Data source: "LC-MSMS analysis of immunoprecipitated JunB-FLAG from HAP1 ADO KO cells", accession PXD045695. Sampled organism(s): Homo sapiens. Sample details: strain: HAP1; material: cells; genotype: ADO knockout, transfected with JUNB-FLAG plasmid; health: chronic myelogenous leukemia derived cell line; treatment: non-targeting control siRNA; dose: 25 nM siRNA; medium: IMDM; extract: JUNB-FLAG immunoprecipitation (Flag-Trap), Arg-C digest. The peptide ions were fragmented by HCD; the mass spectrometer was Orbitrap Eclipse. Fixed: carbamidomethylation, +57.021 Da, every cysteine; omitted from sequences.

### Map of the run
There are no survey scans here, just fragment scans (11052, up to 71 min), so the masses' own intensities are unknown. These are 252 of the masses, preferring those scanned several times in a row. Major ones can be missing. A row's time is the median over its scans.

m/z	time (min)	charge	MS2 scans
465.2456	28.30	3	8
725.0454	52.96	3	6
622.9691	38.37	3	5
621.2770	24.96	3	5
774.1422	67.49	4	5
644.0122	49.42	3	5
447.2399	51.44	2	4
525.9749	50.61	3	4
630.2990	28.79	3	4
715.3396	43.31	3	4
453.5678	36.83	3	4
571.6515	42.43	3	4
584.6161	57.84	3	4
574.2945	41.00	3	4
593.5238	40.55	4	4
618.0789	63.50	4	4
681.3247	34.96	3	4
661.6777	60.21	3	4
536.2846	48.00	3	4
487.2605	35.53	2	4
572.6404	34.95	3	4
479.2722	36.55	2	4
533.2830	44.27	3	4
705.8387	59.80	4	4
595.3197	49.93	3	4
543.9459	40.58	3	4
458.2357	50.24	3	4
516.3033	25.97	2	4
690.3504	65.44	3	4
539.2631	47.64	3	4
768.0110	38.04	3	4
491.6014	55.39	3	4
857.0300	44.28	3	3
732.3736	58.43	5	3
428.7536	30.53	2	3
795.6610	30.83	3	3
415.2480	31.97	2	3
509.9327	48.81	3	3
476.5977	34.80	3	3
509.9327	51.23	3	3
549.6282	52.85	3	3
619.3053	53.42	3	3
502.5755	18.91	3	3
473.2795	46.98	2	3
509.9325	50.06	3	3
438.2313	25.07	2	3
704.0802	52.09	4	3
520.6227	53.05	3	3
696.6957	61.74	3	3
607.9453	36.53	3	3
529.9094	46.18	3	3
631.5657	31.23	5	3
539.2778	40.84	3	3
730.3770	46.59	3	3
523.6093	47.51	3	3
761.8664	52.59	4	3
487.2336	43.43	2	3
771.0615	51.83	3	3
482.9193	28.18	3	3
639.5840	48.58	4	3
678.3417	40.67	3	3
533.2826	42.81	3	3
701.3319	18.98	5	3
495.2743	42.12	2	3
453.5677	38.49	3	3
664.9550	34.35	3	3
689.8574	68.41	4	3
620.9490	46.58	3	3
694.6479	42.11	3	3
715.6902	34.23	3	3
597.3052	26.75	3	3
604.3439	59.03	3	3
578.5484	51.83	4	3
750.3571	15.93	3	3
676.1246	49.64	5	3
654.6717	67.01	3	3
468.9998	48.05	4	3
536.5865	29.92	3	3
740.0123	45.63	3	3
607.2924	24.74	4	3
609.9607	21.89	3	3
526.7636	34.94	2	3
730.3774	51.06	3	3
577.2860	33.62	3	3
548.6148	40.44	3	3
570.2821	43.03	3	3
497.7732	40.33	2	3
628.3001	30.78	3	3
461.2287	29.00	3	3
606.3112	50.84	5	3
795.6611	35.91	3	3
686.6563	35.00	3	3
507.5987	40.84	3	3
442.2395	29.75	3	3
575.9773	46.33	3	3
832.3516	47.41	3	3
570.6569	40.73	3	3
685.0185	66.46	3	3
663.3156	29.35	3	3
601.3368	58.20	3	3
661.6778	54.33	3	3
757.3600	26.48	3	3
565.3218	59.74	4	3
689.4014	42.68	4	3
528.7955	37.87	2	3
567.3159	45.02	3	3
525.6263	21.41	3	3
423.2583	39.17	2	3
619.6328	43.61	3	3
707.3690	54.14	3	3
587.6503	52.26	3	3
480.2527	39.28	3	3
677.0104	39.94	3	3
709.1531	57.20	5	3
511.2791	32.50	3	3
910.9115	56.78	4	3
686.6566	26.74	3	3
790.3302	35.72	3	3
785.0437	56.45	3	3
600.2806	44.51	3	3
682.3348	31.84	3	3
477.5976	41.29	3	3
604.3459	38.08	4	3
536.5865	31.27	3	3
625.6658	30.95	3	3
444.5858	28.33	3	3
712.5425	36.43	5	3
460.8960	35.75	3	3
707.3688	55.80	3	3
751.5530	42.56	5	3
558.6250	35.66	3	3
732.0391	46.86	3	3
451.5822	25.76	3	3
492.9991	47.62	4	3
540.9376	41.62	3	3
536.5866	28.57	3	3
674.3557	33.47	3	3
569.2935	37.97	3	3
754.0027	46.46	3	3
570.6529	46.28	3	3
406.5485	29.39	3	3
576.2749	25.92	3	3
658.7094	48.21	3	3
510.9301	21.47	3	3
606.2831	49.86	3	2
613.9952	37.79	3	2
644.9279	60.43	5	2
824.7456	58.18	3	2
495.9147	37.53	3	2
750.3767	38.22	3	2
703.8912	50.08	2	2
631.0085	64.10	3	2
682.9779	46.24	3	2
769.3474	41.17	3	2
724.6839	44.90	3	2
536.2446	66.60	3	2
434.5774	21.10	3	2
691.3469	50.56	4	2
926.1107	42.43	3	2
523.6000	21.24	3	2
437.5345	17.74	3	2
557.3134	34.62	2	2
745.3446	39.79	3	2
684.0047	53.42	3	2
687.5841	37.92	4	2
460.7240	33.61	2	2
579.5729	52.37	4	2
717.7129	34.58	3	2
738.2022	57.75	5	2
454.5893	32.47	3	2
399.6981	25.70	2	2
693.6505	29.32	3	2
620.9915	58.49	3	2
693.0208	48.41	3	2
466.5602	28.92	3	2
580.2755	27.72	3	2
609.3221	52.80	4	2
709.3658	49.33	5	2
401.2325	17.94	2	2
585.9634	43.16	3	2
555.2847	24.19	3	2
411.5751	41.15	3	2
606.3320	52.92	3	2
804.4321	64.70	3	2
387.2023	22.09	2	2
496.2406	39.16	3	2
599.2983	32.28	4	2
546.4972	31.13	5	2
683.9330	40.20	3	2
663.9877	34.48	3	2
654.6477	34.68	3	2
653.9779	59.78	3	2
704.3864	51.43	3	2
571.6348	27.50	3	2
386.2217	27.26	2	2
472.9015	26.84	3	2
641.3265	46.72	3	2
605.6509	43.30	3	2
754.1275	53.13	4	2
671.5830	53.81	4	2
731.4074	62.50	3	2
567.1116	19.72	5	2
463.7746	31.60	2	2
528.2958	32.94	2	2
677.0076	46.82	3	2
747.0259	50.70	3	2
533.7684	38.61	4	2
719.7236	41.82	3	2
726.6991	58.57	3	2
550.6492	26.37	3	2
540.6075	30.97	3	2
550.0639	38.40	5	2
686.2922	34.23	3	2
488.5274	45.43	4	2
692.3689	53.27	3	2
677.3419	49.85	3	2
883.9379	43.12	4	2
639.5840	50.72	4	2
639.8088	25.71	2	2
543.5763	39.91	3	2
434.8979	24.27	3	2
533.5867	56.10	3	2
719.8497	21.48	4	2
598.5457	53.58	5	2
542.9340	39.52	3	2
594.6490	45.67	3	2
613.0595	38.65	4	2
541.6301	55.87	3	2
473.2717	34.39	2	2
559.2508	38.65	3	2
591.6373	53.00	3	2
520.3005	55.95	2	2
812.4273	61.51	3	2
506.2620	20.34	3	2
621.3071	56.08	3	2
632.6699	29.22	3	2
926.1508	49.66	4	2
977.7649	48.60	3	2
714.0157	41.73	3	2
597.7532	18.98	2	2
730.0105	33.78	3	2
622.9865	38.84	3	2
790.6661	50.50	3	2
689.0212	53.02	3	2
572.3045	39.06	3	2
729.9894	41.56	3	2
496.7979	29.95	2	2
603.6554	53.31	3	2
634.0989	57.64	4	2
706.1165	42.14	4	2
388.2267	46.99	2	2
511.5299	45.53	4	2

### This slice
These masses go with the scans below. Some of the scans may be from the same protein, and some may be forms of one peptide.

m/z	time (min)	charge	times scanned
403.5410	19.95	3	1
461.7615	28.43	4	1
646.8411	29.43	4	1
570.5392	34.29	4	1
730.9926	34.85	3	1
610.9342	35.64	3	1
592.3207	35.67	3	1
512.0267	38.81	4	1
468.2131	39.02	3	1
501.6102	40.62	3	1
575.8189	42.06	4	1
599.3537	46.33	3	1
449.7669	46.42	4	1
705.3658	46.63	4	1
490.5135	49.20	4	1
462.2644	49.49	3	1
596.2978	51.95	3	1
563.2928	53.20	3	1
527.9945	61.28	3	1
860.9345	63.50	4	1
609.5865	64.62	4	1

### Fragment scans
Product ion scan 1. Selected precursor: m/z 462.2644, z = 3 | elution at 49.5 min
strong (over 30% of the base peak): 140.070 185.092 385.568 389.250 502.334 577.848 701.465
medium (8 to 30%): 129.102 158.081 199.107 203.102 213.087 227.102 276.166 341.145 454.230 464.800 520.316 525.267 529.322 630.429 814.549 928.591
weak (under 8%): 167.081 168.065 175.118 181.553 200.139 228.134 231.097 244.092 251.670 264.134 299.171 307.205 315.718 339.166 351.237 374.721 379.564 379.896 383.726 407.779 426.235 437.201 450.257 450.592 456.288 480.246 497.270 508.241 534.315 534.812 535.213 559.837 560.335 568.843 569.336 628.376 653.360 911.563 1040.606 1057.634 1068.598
Peaks accounted for: y1+ +R 175.12, y2+ +T 276.17, y3+ +L 389.25, y4+ +L 502.33, y4++ 251.67, y5+ +K 630.43, y5++ 315.72, y6+ +A 701.47, y6++ 351.24, y7+ +L 814.55, y7++ 407.78, y8+ +N 928.59, y8++ 464.80, y9+ +E 1057.63, y9++ 529.32, y10++ +P 577.85, y10+++ 385.57, y11++ +T 628.38, b2+ +ET 231.10, y5-NH3++ 307.21, y8-NH3+ 911.56, y8-NH3++ 456.29, y9-NH3+ 1040.61, y9-H2O++ 520.32, y10-H2O++ 568.84, y10-NH3++ 569.34, b2-H2O+ 213.09, a2+ 203.10, int. TP 199.11, int. AK 200.14, int. PE 227.10, int. NL 228.13, int. EN 244.09, int. NLA 299.17, int. PEN 341.15, int. PENL 454.23, int. PENLA 525.27, int. PENLAK 653.36
Proposed sequence: ETPENLAKLLTR
Probability correct: 99%

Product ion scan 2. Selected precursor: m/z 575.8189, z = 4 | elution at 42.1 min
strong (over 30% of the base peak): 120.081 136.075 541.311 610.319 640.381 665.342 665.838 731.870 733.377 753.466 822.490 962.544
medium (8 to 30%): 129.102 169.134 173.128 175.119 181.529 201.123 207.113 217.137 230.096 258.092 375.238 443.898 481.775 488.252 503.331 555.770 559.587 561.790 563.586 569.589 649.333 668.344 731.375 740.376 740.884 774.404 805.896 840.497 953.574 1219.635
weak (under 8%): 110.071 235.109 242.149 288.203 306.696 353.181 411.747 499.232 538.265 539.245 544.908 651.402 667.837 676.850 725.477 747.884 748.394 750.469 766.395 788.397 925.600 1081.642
Peaks accounted for: y1+ +R 175.12, y5+ 651.40, y6+ +V 750.47, y8+ +PD 962.54, y8++ 481.78, y9++ +C 561.79, y10+ +P 1219.64, y10++ 610.32, y13++ +SIQ 774.40, b5+ 541.31, b6+ +V 640.38, b7+ +I 753.47, b8+ +S 840.50, b9+ +I 953.57, b10+ +Q 1081.64, y11-H2O++ 665.34, y11-NH3++ 665.84, b2-NH3++ 120.08, b8-H2O+ 822.49, b8-H2O++ 411.75, int. IS-CO 173.13, int. IS 201.12, int. PC-CO 230.10, int. IQ 242.15, int. PC 258.09, int. IQPC 499.23, imm(Y) 136.08
Proposed sequence: VRLGDVISIQPCPDVKYGKR
Probability correct: 99%

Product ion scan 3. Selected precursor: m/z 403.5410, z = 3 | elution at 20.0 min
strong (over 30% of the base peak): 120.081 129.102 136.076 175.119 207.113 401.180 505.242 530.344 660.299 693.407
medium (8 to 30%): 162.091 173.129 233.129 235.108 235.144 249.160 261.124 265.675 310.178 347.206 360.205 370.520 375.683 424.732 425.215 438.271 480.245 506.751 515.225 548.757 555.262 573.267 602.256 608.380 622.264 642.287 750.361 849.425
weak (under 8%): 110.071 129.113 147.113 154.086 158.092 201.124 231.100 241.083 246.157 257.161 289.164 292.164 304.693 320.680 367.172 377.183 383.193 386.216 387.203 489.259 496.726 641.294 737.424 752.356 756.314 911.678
Peaks accounted for: y1+ +R 175.12, y5+ 622.26, y6+ +K 750.36, y6++ 375.68, y7+ +V 849.43, y7++ 425.22, y8++ +Y 506.75, y9+++ +P 370.52, y1-NH3+ 158.09, y3-H2O+ 387.20, y6-NH3++ 367.17, imm(R) 129.11, imm(Y) 136.08
Proposed sequence: VPYVKGCTER
Probability correct: 99%

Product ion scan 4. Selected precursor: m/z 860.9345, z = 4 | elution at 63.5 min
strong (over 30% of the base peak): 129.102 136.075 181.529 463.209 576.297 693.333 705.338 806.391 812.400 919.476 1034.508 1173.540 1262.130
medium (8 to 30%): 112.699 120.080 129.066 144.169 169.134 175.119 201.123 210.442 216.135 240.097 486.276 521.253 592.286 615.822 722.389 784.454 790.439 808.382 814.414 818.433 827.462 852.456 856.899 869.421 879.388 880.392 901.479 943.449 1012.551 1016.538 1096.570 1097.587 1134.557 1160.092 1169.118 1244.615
Peaks accounted for: y1+ +R 175.12, y3+ +CQ 463.21, y4+ +I 576.30, y5+ +E 705.34, y6+ +T 806.39, y7+ +L 919.48, y8+ +D 1034.51, b2+ +KS 216.14, b20++ 1096.57, b22-NH3++ 1160.09, imm(F) 120.08
Proposed sequence: KSPVAKDVDLEFLAKMTNGFSGADLTEICQR
Probability correct: 90%

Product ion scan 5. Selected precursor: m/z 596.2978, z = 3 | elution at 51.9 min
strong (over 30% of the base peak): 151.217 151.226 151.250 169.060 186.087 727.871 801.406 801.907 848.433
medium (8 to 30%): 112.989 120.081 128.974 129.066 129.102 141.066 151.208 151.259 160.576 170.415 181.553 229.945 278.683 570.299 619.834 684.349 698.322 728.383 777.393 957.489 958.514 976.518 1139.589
Peaks accounted for: y6+ 777.39, y7+ +A 848.43, y8+ +K 976.52, y9+ +Y 1139.59, y9++ 570.30, y10++ +V 619.83, y11++ +E 684.35, y12++ +S 727.87, y13++ +F 801.41, b2+ +GQ 186.09, y8-H2O+ 958.51, b2-NH3+ 169.06, imm(F) 120.08, y13++ 13C 801.91
Proposed sequence: GQFSEVYKATCLLDR
Probability correct: 99%

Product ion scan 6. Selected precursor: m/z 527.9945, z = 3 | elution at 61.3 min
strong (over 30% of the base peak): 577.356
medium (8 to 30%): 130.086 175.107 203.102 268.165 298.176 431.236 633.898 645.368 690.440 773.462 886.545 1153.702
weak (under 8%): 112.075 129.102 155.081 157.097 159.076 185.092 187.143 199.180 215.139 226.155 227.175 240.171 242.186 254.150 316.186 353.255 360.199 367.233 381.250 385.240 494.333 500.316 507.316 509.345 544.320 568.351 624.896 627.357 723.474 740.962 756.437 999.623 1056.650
Peaks accounted for: y3+ +ANR 360.20, y4+ +A 431.24, y5+ +I 544.32, y6+ +T 645.37, y7+ +K 773.46, y8+ +L 886.55, y9+ +L 999.62, y9++ 500.32, y10+ +G 1056.65, y11+ +P 1153.70, y11++ 577.36, y12++ +L 633.90, y13++ +L 690.44, y14++ +T 740.96, b2+ +TT 203.10, b3+ +L 316.19, y6-H2O+ 627.36, y7-NH3+ 756.44, y11-H2O++ 568.35, y12-H2O++ 624.90, b2-H2O+ 185.09, b3-H2O+ 298.18, a2+ 175.11, int. PG 155.08, int. TL-CO 187.14, int. LL-CO 199.18, int. TL 215.14, int. LL 227.18, int. LK 242.19, int. LPG 268.17, int. LLPG 381.25, int. PGLLK 509.35
Proposed sequence: TTLLPGLLKTIAANR
Probability correct: 99%

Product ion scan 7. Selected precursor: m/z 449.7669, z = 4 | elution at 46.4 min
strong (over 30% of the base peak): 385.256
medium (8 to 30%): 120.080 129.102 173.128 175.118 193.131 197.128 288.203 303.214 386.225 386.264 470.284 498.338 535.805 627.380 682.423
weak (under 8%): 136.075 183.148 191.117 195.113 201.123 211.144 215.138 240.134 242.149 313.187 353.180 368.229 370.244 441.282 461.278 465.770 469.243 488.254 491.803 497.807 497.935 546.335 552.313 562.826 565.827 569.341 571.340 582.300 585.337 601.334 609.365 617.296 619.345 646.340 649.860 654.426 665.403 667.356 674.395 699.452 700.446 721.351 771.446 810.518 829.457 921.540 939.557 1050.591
Peaks accounted for: y1+ +R 175.12, y2+ +L 288.20, y3+ +P 385.26, y3++ 193.13, y4+ +L 498.34, y5+ +E 627.38, b3+ +KQL 370.24, b4+ +A 441.28, b5+ +Q 569.34, b6+ +I 682.42, b7+ +K 810.52, b8+ +E 939.56, b8++ 470.28, b9++ +M 535.81, b10++ +V 585.34, b11++ +E 649.86, y3-NH3+ 368.23, y5-H2O+ 609.37, b2-NH3+ 240.13, b2-H2O++ 120.08, b5-NH3+ 552.31, b6-NH3+ 665.40, b8-H2O+ 921.54, b8-H2O++ 461.28, a6+ 654.43, int. LP-CO 183.15, int. LP 211.14, int. QL 242.15, int. QLA 313.19, int. KEMV 488.25
Proposed sequence: KQLAQIKEMVELPLR
Probability correct: 99%

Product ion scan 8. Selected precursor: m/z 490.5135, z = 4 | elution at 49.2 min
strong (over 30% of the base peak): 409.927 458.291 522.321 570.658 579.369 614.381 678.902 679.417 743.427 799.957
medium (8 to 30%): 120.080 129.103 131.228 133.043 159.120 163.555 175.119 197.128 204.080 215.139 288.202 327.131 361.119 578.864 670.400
Peaks accounted for: y1+ +R 175.12, y2+ +L 288.20, y7++ 458.29, y8++ +Q 522.32, y9++ +L 578.86, y10++ +A 614.38, y10+++ 409.93, y11++ +E 678.90, y12++ +E 743.43, y13++ +L 799.96, b3+ +CAE 361.12, a1+ 133.04, a2+ 204.08
Proposed sequence: CAELEEALQKTRIELR
Probability correct: 99%

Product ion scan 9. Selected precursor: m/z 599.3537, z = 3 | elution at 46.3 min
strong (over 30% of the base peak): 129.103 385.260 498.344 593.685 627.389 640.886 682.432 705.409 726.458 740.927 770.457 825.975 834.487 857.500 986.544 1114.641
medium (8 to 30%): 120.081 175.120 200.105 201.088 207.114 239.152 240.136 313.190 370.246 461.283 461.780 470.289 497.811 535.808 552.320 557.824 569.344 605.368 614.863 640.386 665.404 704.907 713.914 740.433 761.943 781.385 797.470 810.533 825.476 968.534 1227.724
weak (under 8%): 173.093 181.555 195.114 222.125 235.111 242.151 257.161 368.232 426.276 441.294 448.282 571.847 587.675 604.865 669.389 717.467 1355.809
Same neutral mass as scan 7, at another charge and at about the same time. The peaks in common include scan 7's b6+, b7+, b8++, b9++, y1+, y3+, y4+ and y5+.
Peaks accounted for: y1+ +R 175.12, y3+ +PL 385.26, y4+ +L 498.34, y5+ +E 627.39, y6+ +V 726.46, y7+ +M 857.50, y8+ +E 986.54, y9+ +K 1114.64, y9++ 557.82, y10+ +I 1227.72, y12++ +AQ 713.91, y13++ +L 770.46, y14++ +Q 834.49, b2+ +KQ 257.16, b3+ +L 370.25, b5+ +AQ 569.34, b6+ +I 682.43, b7+ +K 810.53, b8++ +E 470.29, b9++ +M 535.81, y3-NH3+ 368.23, y8-H2O+ 968.53, y11-H2O++ 669.39, y12-H2O++ 704.91, y13-NH3++ 761.94, y14-H2O++ 825.48, y14-NH3++ 825.98, b2-H2O+ 239.15, b2-NH3+ 240.14, b2-H2O++ 120.08, b5-NH3+ 552.32, b6-NH3+ 665.40, b8-H2O++ 461.28, b8-NH3++ 461.78, precursor-NH3+++ 593.69, int. AQ 200.11, int. QL 242.15, int. QLA 313.19, int. LAQI 426.28
Proposed sequence: KQLAQIKEMVELPLR
Probability correct: 99%

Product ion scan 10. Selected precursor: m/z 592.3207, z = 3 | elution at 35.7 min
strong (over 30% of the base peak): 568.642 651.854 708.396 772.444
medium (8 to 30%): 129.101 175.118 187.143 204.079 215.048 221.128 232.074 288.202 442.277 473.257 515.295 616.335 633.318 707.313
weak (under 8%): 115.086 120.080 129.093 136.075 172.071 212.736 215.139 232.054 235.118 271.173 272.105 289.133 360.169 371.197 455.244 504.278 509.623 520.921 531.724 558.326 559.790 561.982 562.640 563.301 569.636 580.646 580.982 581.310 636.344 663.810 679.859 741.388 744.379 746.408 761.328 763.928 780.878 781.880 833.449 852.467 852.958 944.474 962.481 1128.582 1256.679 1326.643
Peaks accounted for: y1+ +R 175.12, y2+ +I 288.20, y4+ +SE 504.28, y5+ +E 633.32, y6+ +I 746.41, y7+ +S 833.45, y8+ +E 962.48, y9++ +R 559.79, y10++ +I 616.34, y11++ +A 651.85, y12++ +L 708.40, y13++ +K 772.44, y13+++ 515.30, y14++ +C 852.47, y14+++ 568.64, b2+ +AC 232.07, b3+ +K 360.17, b4+ +L 473.26, b11++ 636.34, b12++ +S 679.86, b13++ +E 744.38, y2-NH3+ 271.17, y8-H2O+ 944.47, y13-NH3++ 763.93, b4-H2O+ 455.24, b10-NH3++ 563.30, a2+ 204.08, int. CK 289.13
Proposed sequence: ACKLAIRESIESEIR
Probability correct: 99%

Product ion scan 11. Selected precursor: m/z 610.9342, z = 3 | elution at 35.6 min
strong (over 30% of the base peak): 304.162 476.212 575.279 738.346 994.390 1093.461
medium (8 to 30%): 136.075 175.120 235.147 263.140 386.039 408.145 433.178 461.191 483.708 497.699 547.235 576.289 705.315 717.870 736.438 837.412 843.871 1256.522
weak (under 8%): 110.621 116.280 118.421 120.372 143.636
Peaks accounted for: y1+ +R 175.12, y2+ +E 304.16, y4+ +GD 476.21, y5+ +V 575.28, y6+ +Y 738.35, y7+ +V 837.41, y13++ 843.87, b4+ 461.19, b6+ +PF 705.32, b7++ +C 433.18, b8+ +E 994.39, b8++ 497.70, b9+ +V 1093.46, b9++ 547.24, b10+ +Y 1256.52, int. VY-CO 235.15, int. VY 263.14, imm(Y) 136.08
Proposed sequence: SGCRPFCEVYVGDER
Probability correct: 99%

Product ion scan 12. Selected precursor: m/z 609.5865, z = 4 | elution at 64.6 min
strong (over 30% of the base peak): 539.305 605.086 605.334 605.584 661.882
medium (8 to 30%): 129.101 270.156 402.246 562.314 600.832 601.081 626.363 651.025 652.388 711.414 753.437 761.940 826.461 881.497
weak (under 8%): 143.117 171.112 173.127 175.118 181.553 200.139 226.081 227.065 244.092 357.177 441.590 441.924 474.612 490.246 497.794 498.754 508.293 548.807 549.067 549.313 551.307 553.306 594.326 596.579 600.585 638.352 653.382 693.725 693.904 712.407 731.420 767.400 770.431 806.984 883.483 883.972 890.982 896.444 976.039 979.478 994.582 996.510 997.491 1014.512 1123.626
Peaks accounted for: y1+ +R 175.12, y3+ +NL 402.25, y4+ +H 539.31, y4++ 270.16, y5+ +L 652.39, y6+ +T 753.44, y7+ +Q 881.50, y8+ +L 994.58, y8++ 497.79, y9+ +E 1123.63, y9++ 562.31, y10++ +K 626.36, y11++ +A 661.88, y11+++ 441.59, y12++ +V 711.41, y12+++ 474.61, y13++ +T 761.94, y13+++ 508.29, y14++ +E 826.46, y14+++ 551.31, y15++ +E 890.98, y15+++ 594.33, y17++ +GL 976.04, y17+++ 651.03, y18+++ +K 693.73, y19+++ +L 731.42, b2+ +QD 244.09, b3+ +L 357.18, b9+ 1014.51, y9-H2O++ 553.31, b2-H2O+ 226.08, b2-NH3+ 227.07, b6-NH3+ 638.35, b7-NH3+ 767.40, b8-NH3+ 896.44, b9-NH3+ 997.49, b9-H2O++ 498.75, precursor-H2O++++ 605.09, precursor-NH3++++ 605.33, int. GL-CO 143.12, int. GL 171.11, int. AK 200.14, y11+++ 13C 441.92, precursor-NH3++++ 13C 605.58
Proposed sequence: QDLKGLEETVAKELQTLHNLR
Probability correct: 99%

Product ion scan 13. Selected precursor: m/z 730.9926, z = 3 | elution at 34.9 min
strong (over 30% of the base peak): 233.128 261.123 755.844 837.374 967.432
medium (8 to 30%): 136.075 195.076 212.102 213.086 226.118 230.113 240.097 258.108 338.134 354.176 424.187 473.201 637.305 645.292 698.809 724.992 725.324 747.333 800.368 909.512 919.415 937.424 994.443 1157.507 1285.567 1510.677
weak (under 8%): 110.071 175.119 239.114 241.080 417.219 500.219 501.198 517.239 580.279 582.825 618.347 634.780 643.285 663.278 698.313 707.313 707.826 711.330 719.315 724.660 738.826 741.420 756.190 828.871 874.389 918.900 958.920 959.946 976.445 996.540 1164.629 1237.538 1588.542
Peaks accounted for: y1+ +R 175.12, y3+ +NQ 417.22, y4+ +Y 580.28, y5+ +G 637.31, y6+ +Y 800.37, y7+ +H 937.42, y8+ +G 994.44, y9+ +Y 1157.51, y10+ +Q 1285.57, y10++ 643.29, y11++ +Q 707.31, y12+ +P 1510.68, y12++ 755.84, y13++ +Y 837.37, y14++ +Y 918.90, y15++ +P 967.43, y15+++ 645.29, b2+ +QE 258.11, y10-NH3++ 634.78, y11-NH3++ 698.81, y12-NH3++ 747.33, y13-NH3++ 828.87, y15-NH3++ 958.92, b2-H2O+ 240.10, b2-NH3+ 241.08, b3-NH3+ 338.13, b4-H2O+ 500.22, b4-NH3+ 501.20, b5-H2O+ 663.28, a2+ 230.11, precursor-H2O+++ 724.99, precursor-NH3+++ 725.32, int. PQ 226.12, int. PY-CO 233.13, int. PY 261.12, int. PQQ 354.18, int. PYY 424.19, int. YPQQ 517.24, imm(H) 110.07, imm(Y) 136.08
Proposed sequence: QEPYYPQQYGHYGYNQR
Probability correct: 99%

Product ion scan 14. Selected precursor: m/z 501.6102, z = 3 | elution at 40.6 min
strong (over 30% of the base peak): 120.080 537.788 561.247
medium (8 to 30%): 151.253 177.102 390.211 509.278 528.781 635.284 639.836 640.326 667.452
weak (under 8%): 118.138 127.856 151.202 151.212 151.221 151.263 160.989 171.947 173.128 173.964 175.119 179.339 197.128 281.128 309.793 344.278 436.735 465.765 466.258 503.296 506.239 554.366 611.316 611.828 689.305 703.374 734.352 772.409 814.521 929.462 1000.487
Peaks accounted for: y1+ +R 175.12, y4+ +PCE 561.25, y4++ 281.13, y5+ +Q 689.31, b6+ 554.37, b7+ +L 667.45, b8+ +F 814.52, imm(F) 120.08
Proposed sequence: LGVKGVLFQPCER
Probability correct: 90%

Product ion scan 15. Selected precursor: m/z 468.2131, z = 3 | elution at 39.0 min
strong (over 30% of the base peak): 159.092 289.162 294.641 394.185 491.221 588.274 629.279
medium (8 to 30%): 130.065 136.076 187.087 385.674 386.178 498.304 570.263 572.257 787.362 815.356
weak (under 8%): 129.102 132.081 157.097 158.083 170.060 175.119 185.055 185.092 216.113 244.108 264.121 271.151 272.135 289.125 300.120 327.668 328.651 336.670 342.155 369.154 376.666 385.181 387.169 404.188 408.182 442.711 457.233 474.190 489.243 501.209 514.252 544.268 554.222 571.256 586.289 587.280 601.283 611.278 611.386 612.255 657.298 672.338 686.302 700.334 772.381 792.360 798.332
Peaks accounted for: y1+ +R 175.12, y2+ +N 289.16, y3+ +D 404.19, y4+ +S 491.22, y5+ +P 588.27, y5++ 294.64, y9++ 587.28, b3+ +DNR 386.18, b4+ +W 572.26, b5+ +G 629.28, b6+ +W 815.36, b6++ 408.18, y2-H2O+ 271.15, y2-NH3+ 272.14, y4-NH3+ 474.19, y5-H2O+ 570.26, b3-NH3+ 369.15, b5-NH3+ 612.26, b6-NH3+ 798.33, a5+ 601.28, a6+ 787.36, int. PS-CO 157.10, int. PS 185.09, int. WG-CO 216.11, int. WG 244.11, int. PSD 300.12, int. NRW 457.23, int. NRWG 514.25, int. RWGW 586.29, imm(W) 159.09
Proposed sequence: DNRWGWPSDNR
Probability correct: 99%

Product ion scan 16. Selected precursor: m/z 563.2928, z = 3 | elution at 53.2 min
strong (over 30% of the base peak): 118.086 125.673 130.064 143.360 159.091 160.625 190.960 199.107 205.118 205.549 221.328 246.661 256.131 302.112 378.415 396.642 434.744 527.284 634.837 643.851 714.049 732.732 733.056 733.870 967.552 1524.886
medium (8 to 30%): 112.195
Peaks accounted for: y1+ +V 118.09, y2+ +S 205.12, b2+ +TP 199.11, b5+ +LSQ 527.28, b8++ +VNK 434.74, b9+ +V 967.55, b11++ +WD 634.84, b13-NH3++ 733.87, int. WD 302.11, imm(W) 159.09
Proposed sequence: TPLSQVNKVWDQSSV
Probability correct: 99%

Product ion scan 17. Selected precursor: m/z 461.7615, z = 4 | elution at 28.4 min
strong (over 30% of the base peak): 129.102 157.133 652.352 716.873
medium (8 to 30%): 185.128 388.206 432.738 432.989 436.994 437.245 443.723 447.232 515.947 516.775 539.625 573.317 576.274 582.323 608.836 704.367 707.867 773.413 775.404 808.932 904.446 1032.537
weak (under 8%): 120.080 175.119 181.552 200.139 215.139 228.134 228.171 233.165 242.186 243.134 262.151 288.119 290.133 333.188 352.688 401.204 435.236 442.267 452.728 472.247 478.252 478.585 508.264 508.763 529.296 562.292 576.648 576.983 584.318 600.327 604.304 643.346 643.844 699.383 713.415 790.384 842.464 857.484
Peaks accounted for: y1+ +R 175.12, y2+ +S 262.15, y3+ +A 333.19, y4+ +N 447.23, y5+ +E 576.27, y6+ +K 704.37, y6++ 352.69, y7+ +A 775.40, y7++ 388.21, y8+ +E 904.45, y8++ 452.73, y9+ +K 1032.54, y9++ 516.78, y10++ +L 573.32, y11++ +A 608.84, y12++ +S 652.35, y12+++ 435.24, y13++ +E 716.87, y13+++ 478.25, y14++ +L 773.41, y14+++ 515.95, y15++ +A 808.93, y15+++ 539.63, y16+++ +K 582.32, y16++++ 436.99, b2+ +VK 228.17, y8-H2O++ 443.72, y9-NH3++ 508.26, y11-NH3++ 600.33, y12-H2O++ 643.35, y12-NH3++ 643.84, y13-H2O++ 707.87, int. AL-CO 157.13, int. AL 185.13, int. KA 200.14, int. LE-CO 215.14, int. LK 242.19, int. LE 243.13, int. ESA 288.12, int. ALES 401.20, int. KALE 442.27, y16++++ 13C 437.25, y13+++ 13C 478.59, y9-NH3++ 13C 508.76
Proposed sequence: VKALESALKEAKENASR
Probability correct: 99%

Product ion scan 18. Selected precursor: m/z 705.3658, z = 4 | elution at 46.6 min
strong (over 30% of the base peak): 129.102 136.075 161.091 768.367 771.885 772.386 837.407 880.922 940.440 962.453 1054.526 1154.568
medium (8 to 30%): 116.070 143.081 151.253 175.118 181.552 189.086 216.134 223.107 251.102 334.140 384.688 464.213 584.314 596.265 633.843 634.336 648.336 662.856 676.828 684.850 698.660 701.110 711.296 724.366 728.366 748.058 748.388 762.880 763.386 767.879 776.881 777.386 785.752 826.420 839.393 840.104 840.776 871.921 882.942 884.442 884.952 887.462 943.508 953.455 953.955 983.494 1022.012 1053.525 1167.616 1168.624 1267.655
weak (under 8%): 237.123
Peaks accounted for: y1+ +R 175.12, y6+ 768.37, y6++ 384.69, y8+ +SK 983.49, y9+ +A 1054.53, y10+ +I 1167.62, y10++ 584.31, y11++ +V 633.84, y16++ 884.44, y18++ +FQ 1022.01, y19+++ +K 724.37, y20+++ +A 748.06, y21+++ +I 785.75, y22+++ +Y 840.10, b4+ 464.21, b6+ +IA 648.34, b12++ 676.83, b14++ +TV 776.88, b15++ +V 826.42, b14-H2O++ 767.88, precursor-NH3++++ 701.11, int. AFD 334.14, imm(Y) 136.08, y20+++ 13C 748.39, b14++ 13C 777.39, y16++ 13C 884.95, y10+ 13C 1168.62
Proposed sequence: GDKYIAKFQGEDTVVIASKPYAFDR
Probability correct: 99%

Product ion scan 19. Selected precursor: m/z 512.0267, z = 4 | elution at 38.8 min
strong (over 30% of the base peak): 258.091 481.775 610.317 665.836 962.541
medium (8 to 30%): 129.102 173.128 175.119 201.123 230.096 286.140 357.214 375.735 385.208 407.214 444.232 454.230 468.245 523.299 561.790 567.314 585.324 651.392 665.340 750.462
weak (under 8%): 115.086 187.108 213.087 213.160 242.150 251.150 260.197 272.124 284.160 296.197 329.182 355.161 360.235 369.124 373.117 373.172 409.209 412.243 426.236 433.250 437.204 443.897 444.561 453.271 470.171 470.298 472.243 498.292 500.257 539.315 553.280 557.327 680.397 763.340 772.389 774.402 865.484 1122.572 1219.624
Against scan 2, this peptide measures about 255.17 Da lighter. Shared peaks include scan 2's y5+, y6+, y8+, y8++, y9++, y10+, y10++ and y13++. Shifted by that mass: that scan's b5+ to 286.14 (b3+ here), b6+ to 385.21 (b4+ here), b7+ to 498.29 (b5+ here), b8+ to 585.32 (b6+ here).
Peaks accounted for: y1+ +R 175.12, y3+ +GK 360.24, y4+ +Y 523.30, y5+ +K 651.39, y6+ +V 750.46, y6++ 375.74, y7+ +D 865.48, y7++ 433.25, y8+ +P 962.54, y8++ 481.78, y9+ +C 1122.57, y9++ 561.79, y10+ +P 1219.62, y10++ 610.32, y10+++ 407.21, y13++ +SIQ 774.40, b3+ +LGD 286.14, b4+ +V 385.21, b5+ +I 498.29, b6+ +S 585.32, y9-NH3++ 553.28, y11-H2O++ 665.34, y11-NH3++ 665.84, b6-H2O+ 567.31, b7-H2O+ 680.40, a4+ 357.21, a5+ 470.30, a6+ 557.33, int. IS-CO 173.13, int. IS 201.12, int. PD 213.09, int. VI 213.16, int. PC-CO 230.10, int. IQ 242.15, int. PC 258.09, int. GDV 272.12, int. SIQ 329.18, int. CPD 373.12, int. SIQP 426.24, int. PCPD 470.17
Proposed sequence: LGDVISIQPCPDVKYGKR
Probability correct: 99%

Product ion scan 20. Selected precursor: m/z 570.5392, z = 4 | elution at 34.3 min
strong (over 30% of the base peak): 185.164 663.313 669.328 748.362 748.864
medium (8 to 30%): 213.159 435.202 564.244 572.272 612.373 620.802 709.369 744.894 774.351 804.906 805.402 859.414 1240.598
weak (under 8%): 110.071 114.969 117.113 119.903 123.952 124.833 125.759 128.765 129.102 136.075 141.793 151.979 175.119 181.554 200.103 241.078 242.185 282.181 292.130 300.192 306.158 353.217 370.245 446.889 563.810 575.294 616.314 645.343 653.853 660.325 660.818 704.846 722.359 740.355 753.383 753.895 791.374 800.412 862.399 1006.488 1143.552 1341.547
Peaks accounted for: y1+ +R 175.12, y2+ +M 306.16, y3+ +E 435.20, y4+ +E 564.24, y5+ +V 663.31, y6+ +Q 791.37, y7+ +A 862.40, b2+ +KL 242.19, b3+ +Q 370.25, b5+ +EI 612.37, b9++ 563.81, b10++ +Y 645.34, b11++ +Q 709.37, b12++ +A 744.89, y6-NH3+ 774.35, b3-NH3+ 353.22, b13-NH3++ 800.41, imm(Y) 136.08
Proposed sequence: KLQEIKEQEYQAQVEEMR
Probability correct: 99%
Probably mixed in: VLSAPPHFHFGQTNR, 3+, precursor 569.96. Ions: b2+ 213.16, b3+ 300.19, y5+ 575.29, y6+ 722.36, y7+ 859.41, y8+ 1006.49, y10+ 1240.60

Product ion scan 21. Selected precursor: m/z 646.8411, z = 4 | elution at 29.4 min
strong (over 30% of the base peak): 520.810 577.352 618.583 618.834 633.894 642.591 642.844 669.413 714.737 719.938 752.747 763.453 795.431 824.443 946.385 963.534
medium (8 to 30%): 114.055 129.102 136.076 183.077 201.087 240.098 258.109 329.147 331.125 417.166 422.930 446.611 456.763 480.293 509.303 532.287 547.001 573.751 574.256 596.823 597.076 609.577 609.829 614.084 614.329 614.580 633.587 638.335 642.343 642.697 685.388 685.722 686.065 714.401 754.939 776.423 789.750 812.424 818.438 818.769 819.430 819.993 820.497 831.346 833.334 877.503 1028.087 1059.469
Peaks accounted for: y7++ 456.76, y8++ +K 520.81, y9++ +L 577.35, y10++ +I 633.89, y10+++ 422.93, y11++ +A 669.41, y11+++ 446.61, y12++ +T 719.94, y12+++ 480.29, y13++ +S 763.45, y13+++ 509.30, y14++ +L 819.99, y14+++ 547.00, y15++ +D 877.50, y17++ +GD 963.53, y17+++ 642.70, y18+++ +K 685.39, y19+++ +S 714.40, y20+++ +D 752.75, y21+++ +A 776.42, y22+++ +G 795.43, y22++++ 596.82, y23+++ +S 824.44, y23++++ 618.58, b1+ +(ac)-A 114.06, b2+ +S 201.09, b3+ +G 258.11, b4+ +A 329.15, b9+ 831.35, b10+ +D 946.39, b11+ +L 1059.47, b12++ +S 573.75, y13-NH3++ 754.94, b2-H2O+ 183.08, b3-H2O+ 240.10, precursor-H2O++++ 642.34, precursor-NH3++++ 642.59, int. SGAD 331.13, b12++ 13C 574.26, y22++++ 13C 597.08, y23++++ 13C 618.83, precursor-NH3++++ 13C 642.84, y19+++ 13C 714.74, y14++ 13C 820.50
Proposed sequence: (ac)-ASGADSKGDDLSTAILKQKNRPNR
Probability correct: 99%

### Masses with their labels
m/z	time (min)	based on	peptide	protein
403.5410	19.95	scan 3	VPYVKGCTER	KIF5B (or a close relative)
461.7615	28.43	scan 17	VKALESALKEAKENASR	KIF5B
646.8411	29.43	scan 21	(ac)-ASGADSKGDDLSTAILKQKNRPNR	VCP
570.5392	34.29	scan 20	KLQEIKEQEYQAQVEEMR	CIT
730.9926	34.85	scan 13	QEPYYPQQYGHYGYNQR	RAMAC (or a close relative)
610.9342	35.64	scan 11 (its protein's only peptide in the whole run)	SGCRPFCEVYVGDER	GAK (rests on one peptide)
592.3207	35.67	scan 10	ACKLAIRESIESEIR	VCP
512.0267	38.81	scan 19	LGDVISIQPCPDVKYGKR	VCP
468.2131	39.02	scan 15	DNRWGWPSDNR	RAMAC (or a close relative)
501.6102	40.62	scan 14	LGVKGVLFQPCER	LRP1
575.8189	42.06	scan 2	VRLGDVISIQPCPDVKYGKR	VCP
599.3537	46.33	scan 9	KQLAQIKEMVELPLR	VCP
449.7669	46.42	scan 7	KQLAQIKEMVELPLR	VCP
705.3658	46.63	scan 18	GDKYIAKFQGEDTVVIASKPYAFDR	KIF5B
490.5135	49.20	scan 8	CAELEEALQKTRIELR	CIT
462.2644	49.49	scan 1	ETPENLAKLLTR	FARSB
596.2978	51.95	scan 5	GQFSEVYKATCLLDR	NEK6
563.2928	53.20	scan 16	TPLSQVNKVWDQSSV	CIT
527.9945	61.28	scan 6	TTLLPGLLKTIAANR	FARSB
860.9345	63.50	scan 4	KSPVAKDVDLEFLAKMTNGFSGADLTEICQR	VCP
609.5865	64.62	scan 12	QDLKGLEETVAKELQTLHNLR	KIF5B

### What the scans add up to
- Scans 1 and 6: 2 peptides of Phenylalanine--tRNA ligase beta subunit (FARSB, Q9NSD9). These scans cover residues 322-333 and 452-466 of its 589 residues.
- Scans 2, 4, 7, 9, 10, 19 and 21: 6 peptides of Transitional endoplasmic reticulum ATPase (VCP, P55072). These scans cover residues 2-25, 94-113, 211-225 and 663-708 of its 806 residues.
- Scans 3, 12, 17 and 18: 4 peptides of Kinesin-1 heavy chain (KIF5B, P33176). These scans cover residues 26-50, 162-171, 780-800 and 874-890 of its 963 residues. 1 of the peptides could also come from a close relative.
- Scans 8, 16 and 20: 3 peptides of Citron Rho-interacting kinase (CIT, O14578). These scans cover residues 548-565, 1272-1287 and 2013-2027 of its 2027 residues.
- Scans 13 and 15: 2 peptides of RNA guanine-N7 methyltransferase activating subunit (RAMAC, Q9BTL3). These scans cover residues 68-78 and 96-112 of its 118 residues. Each could also come from a close relative.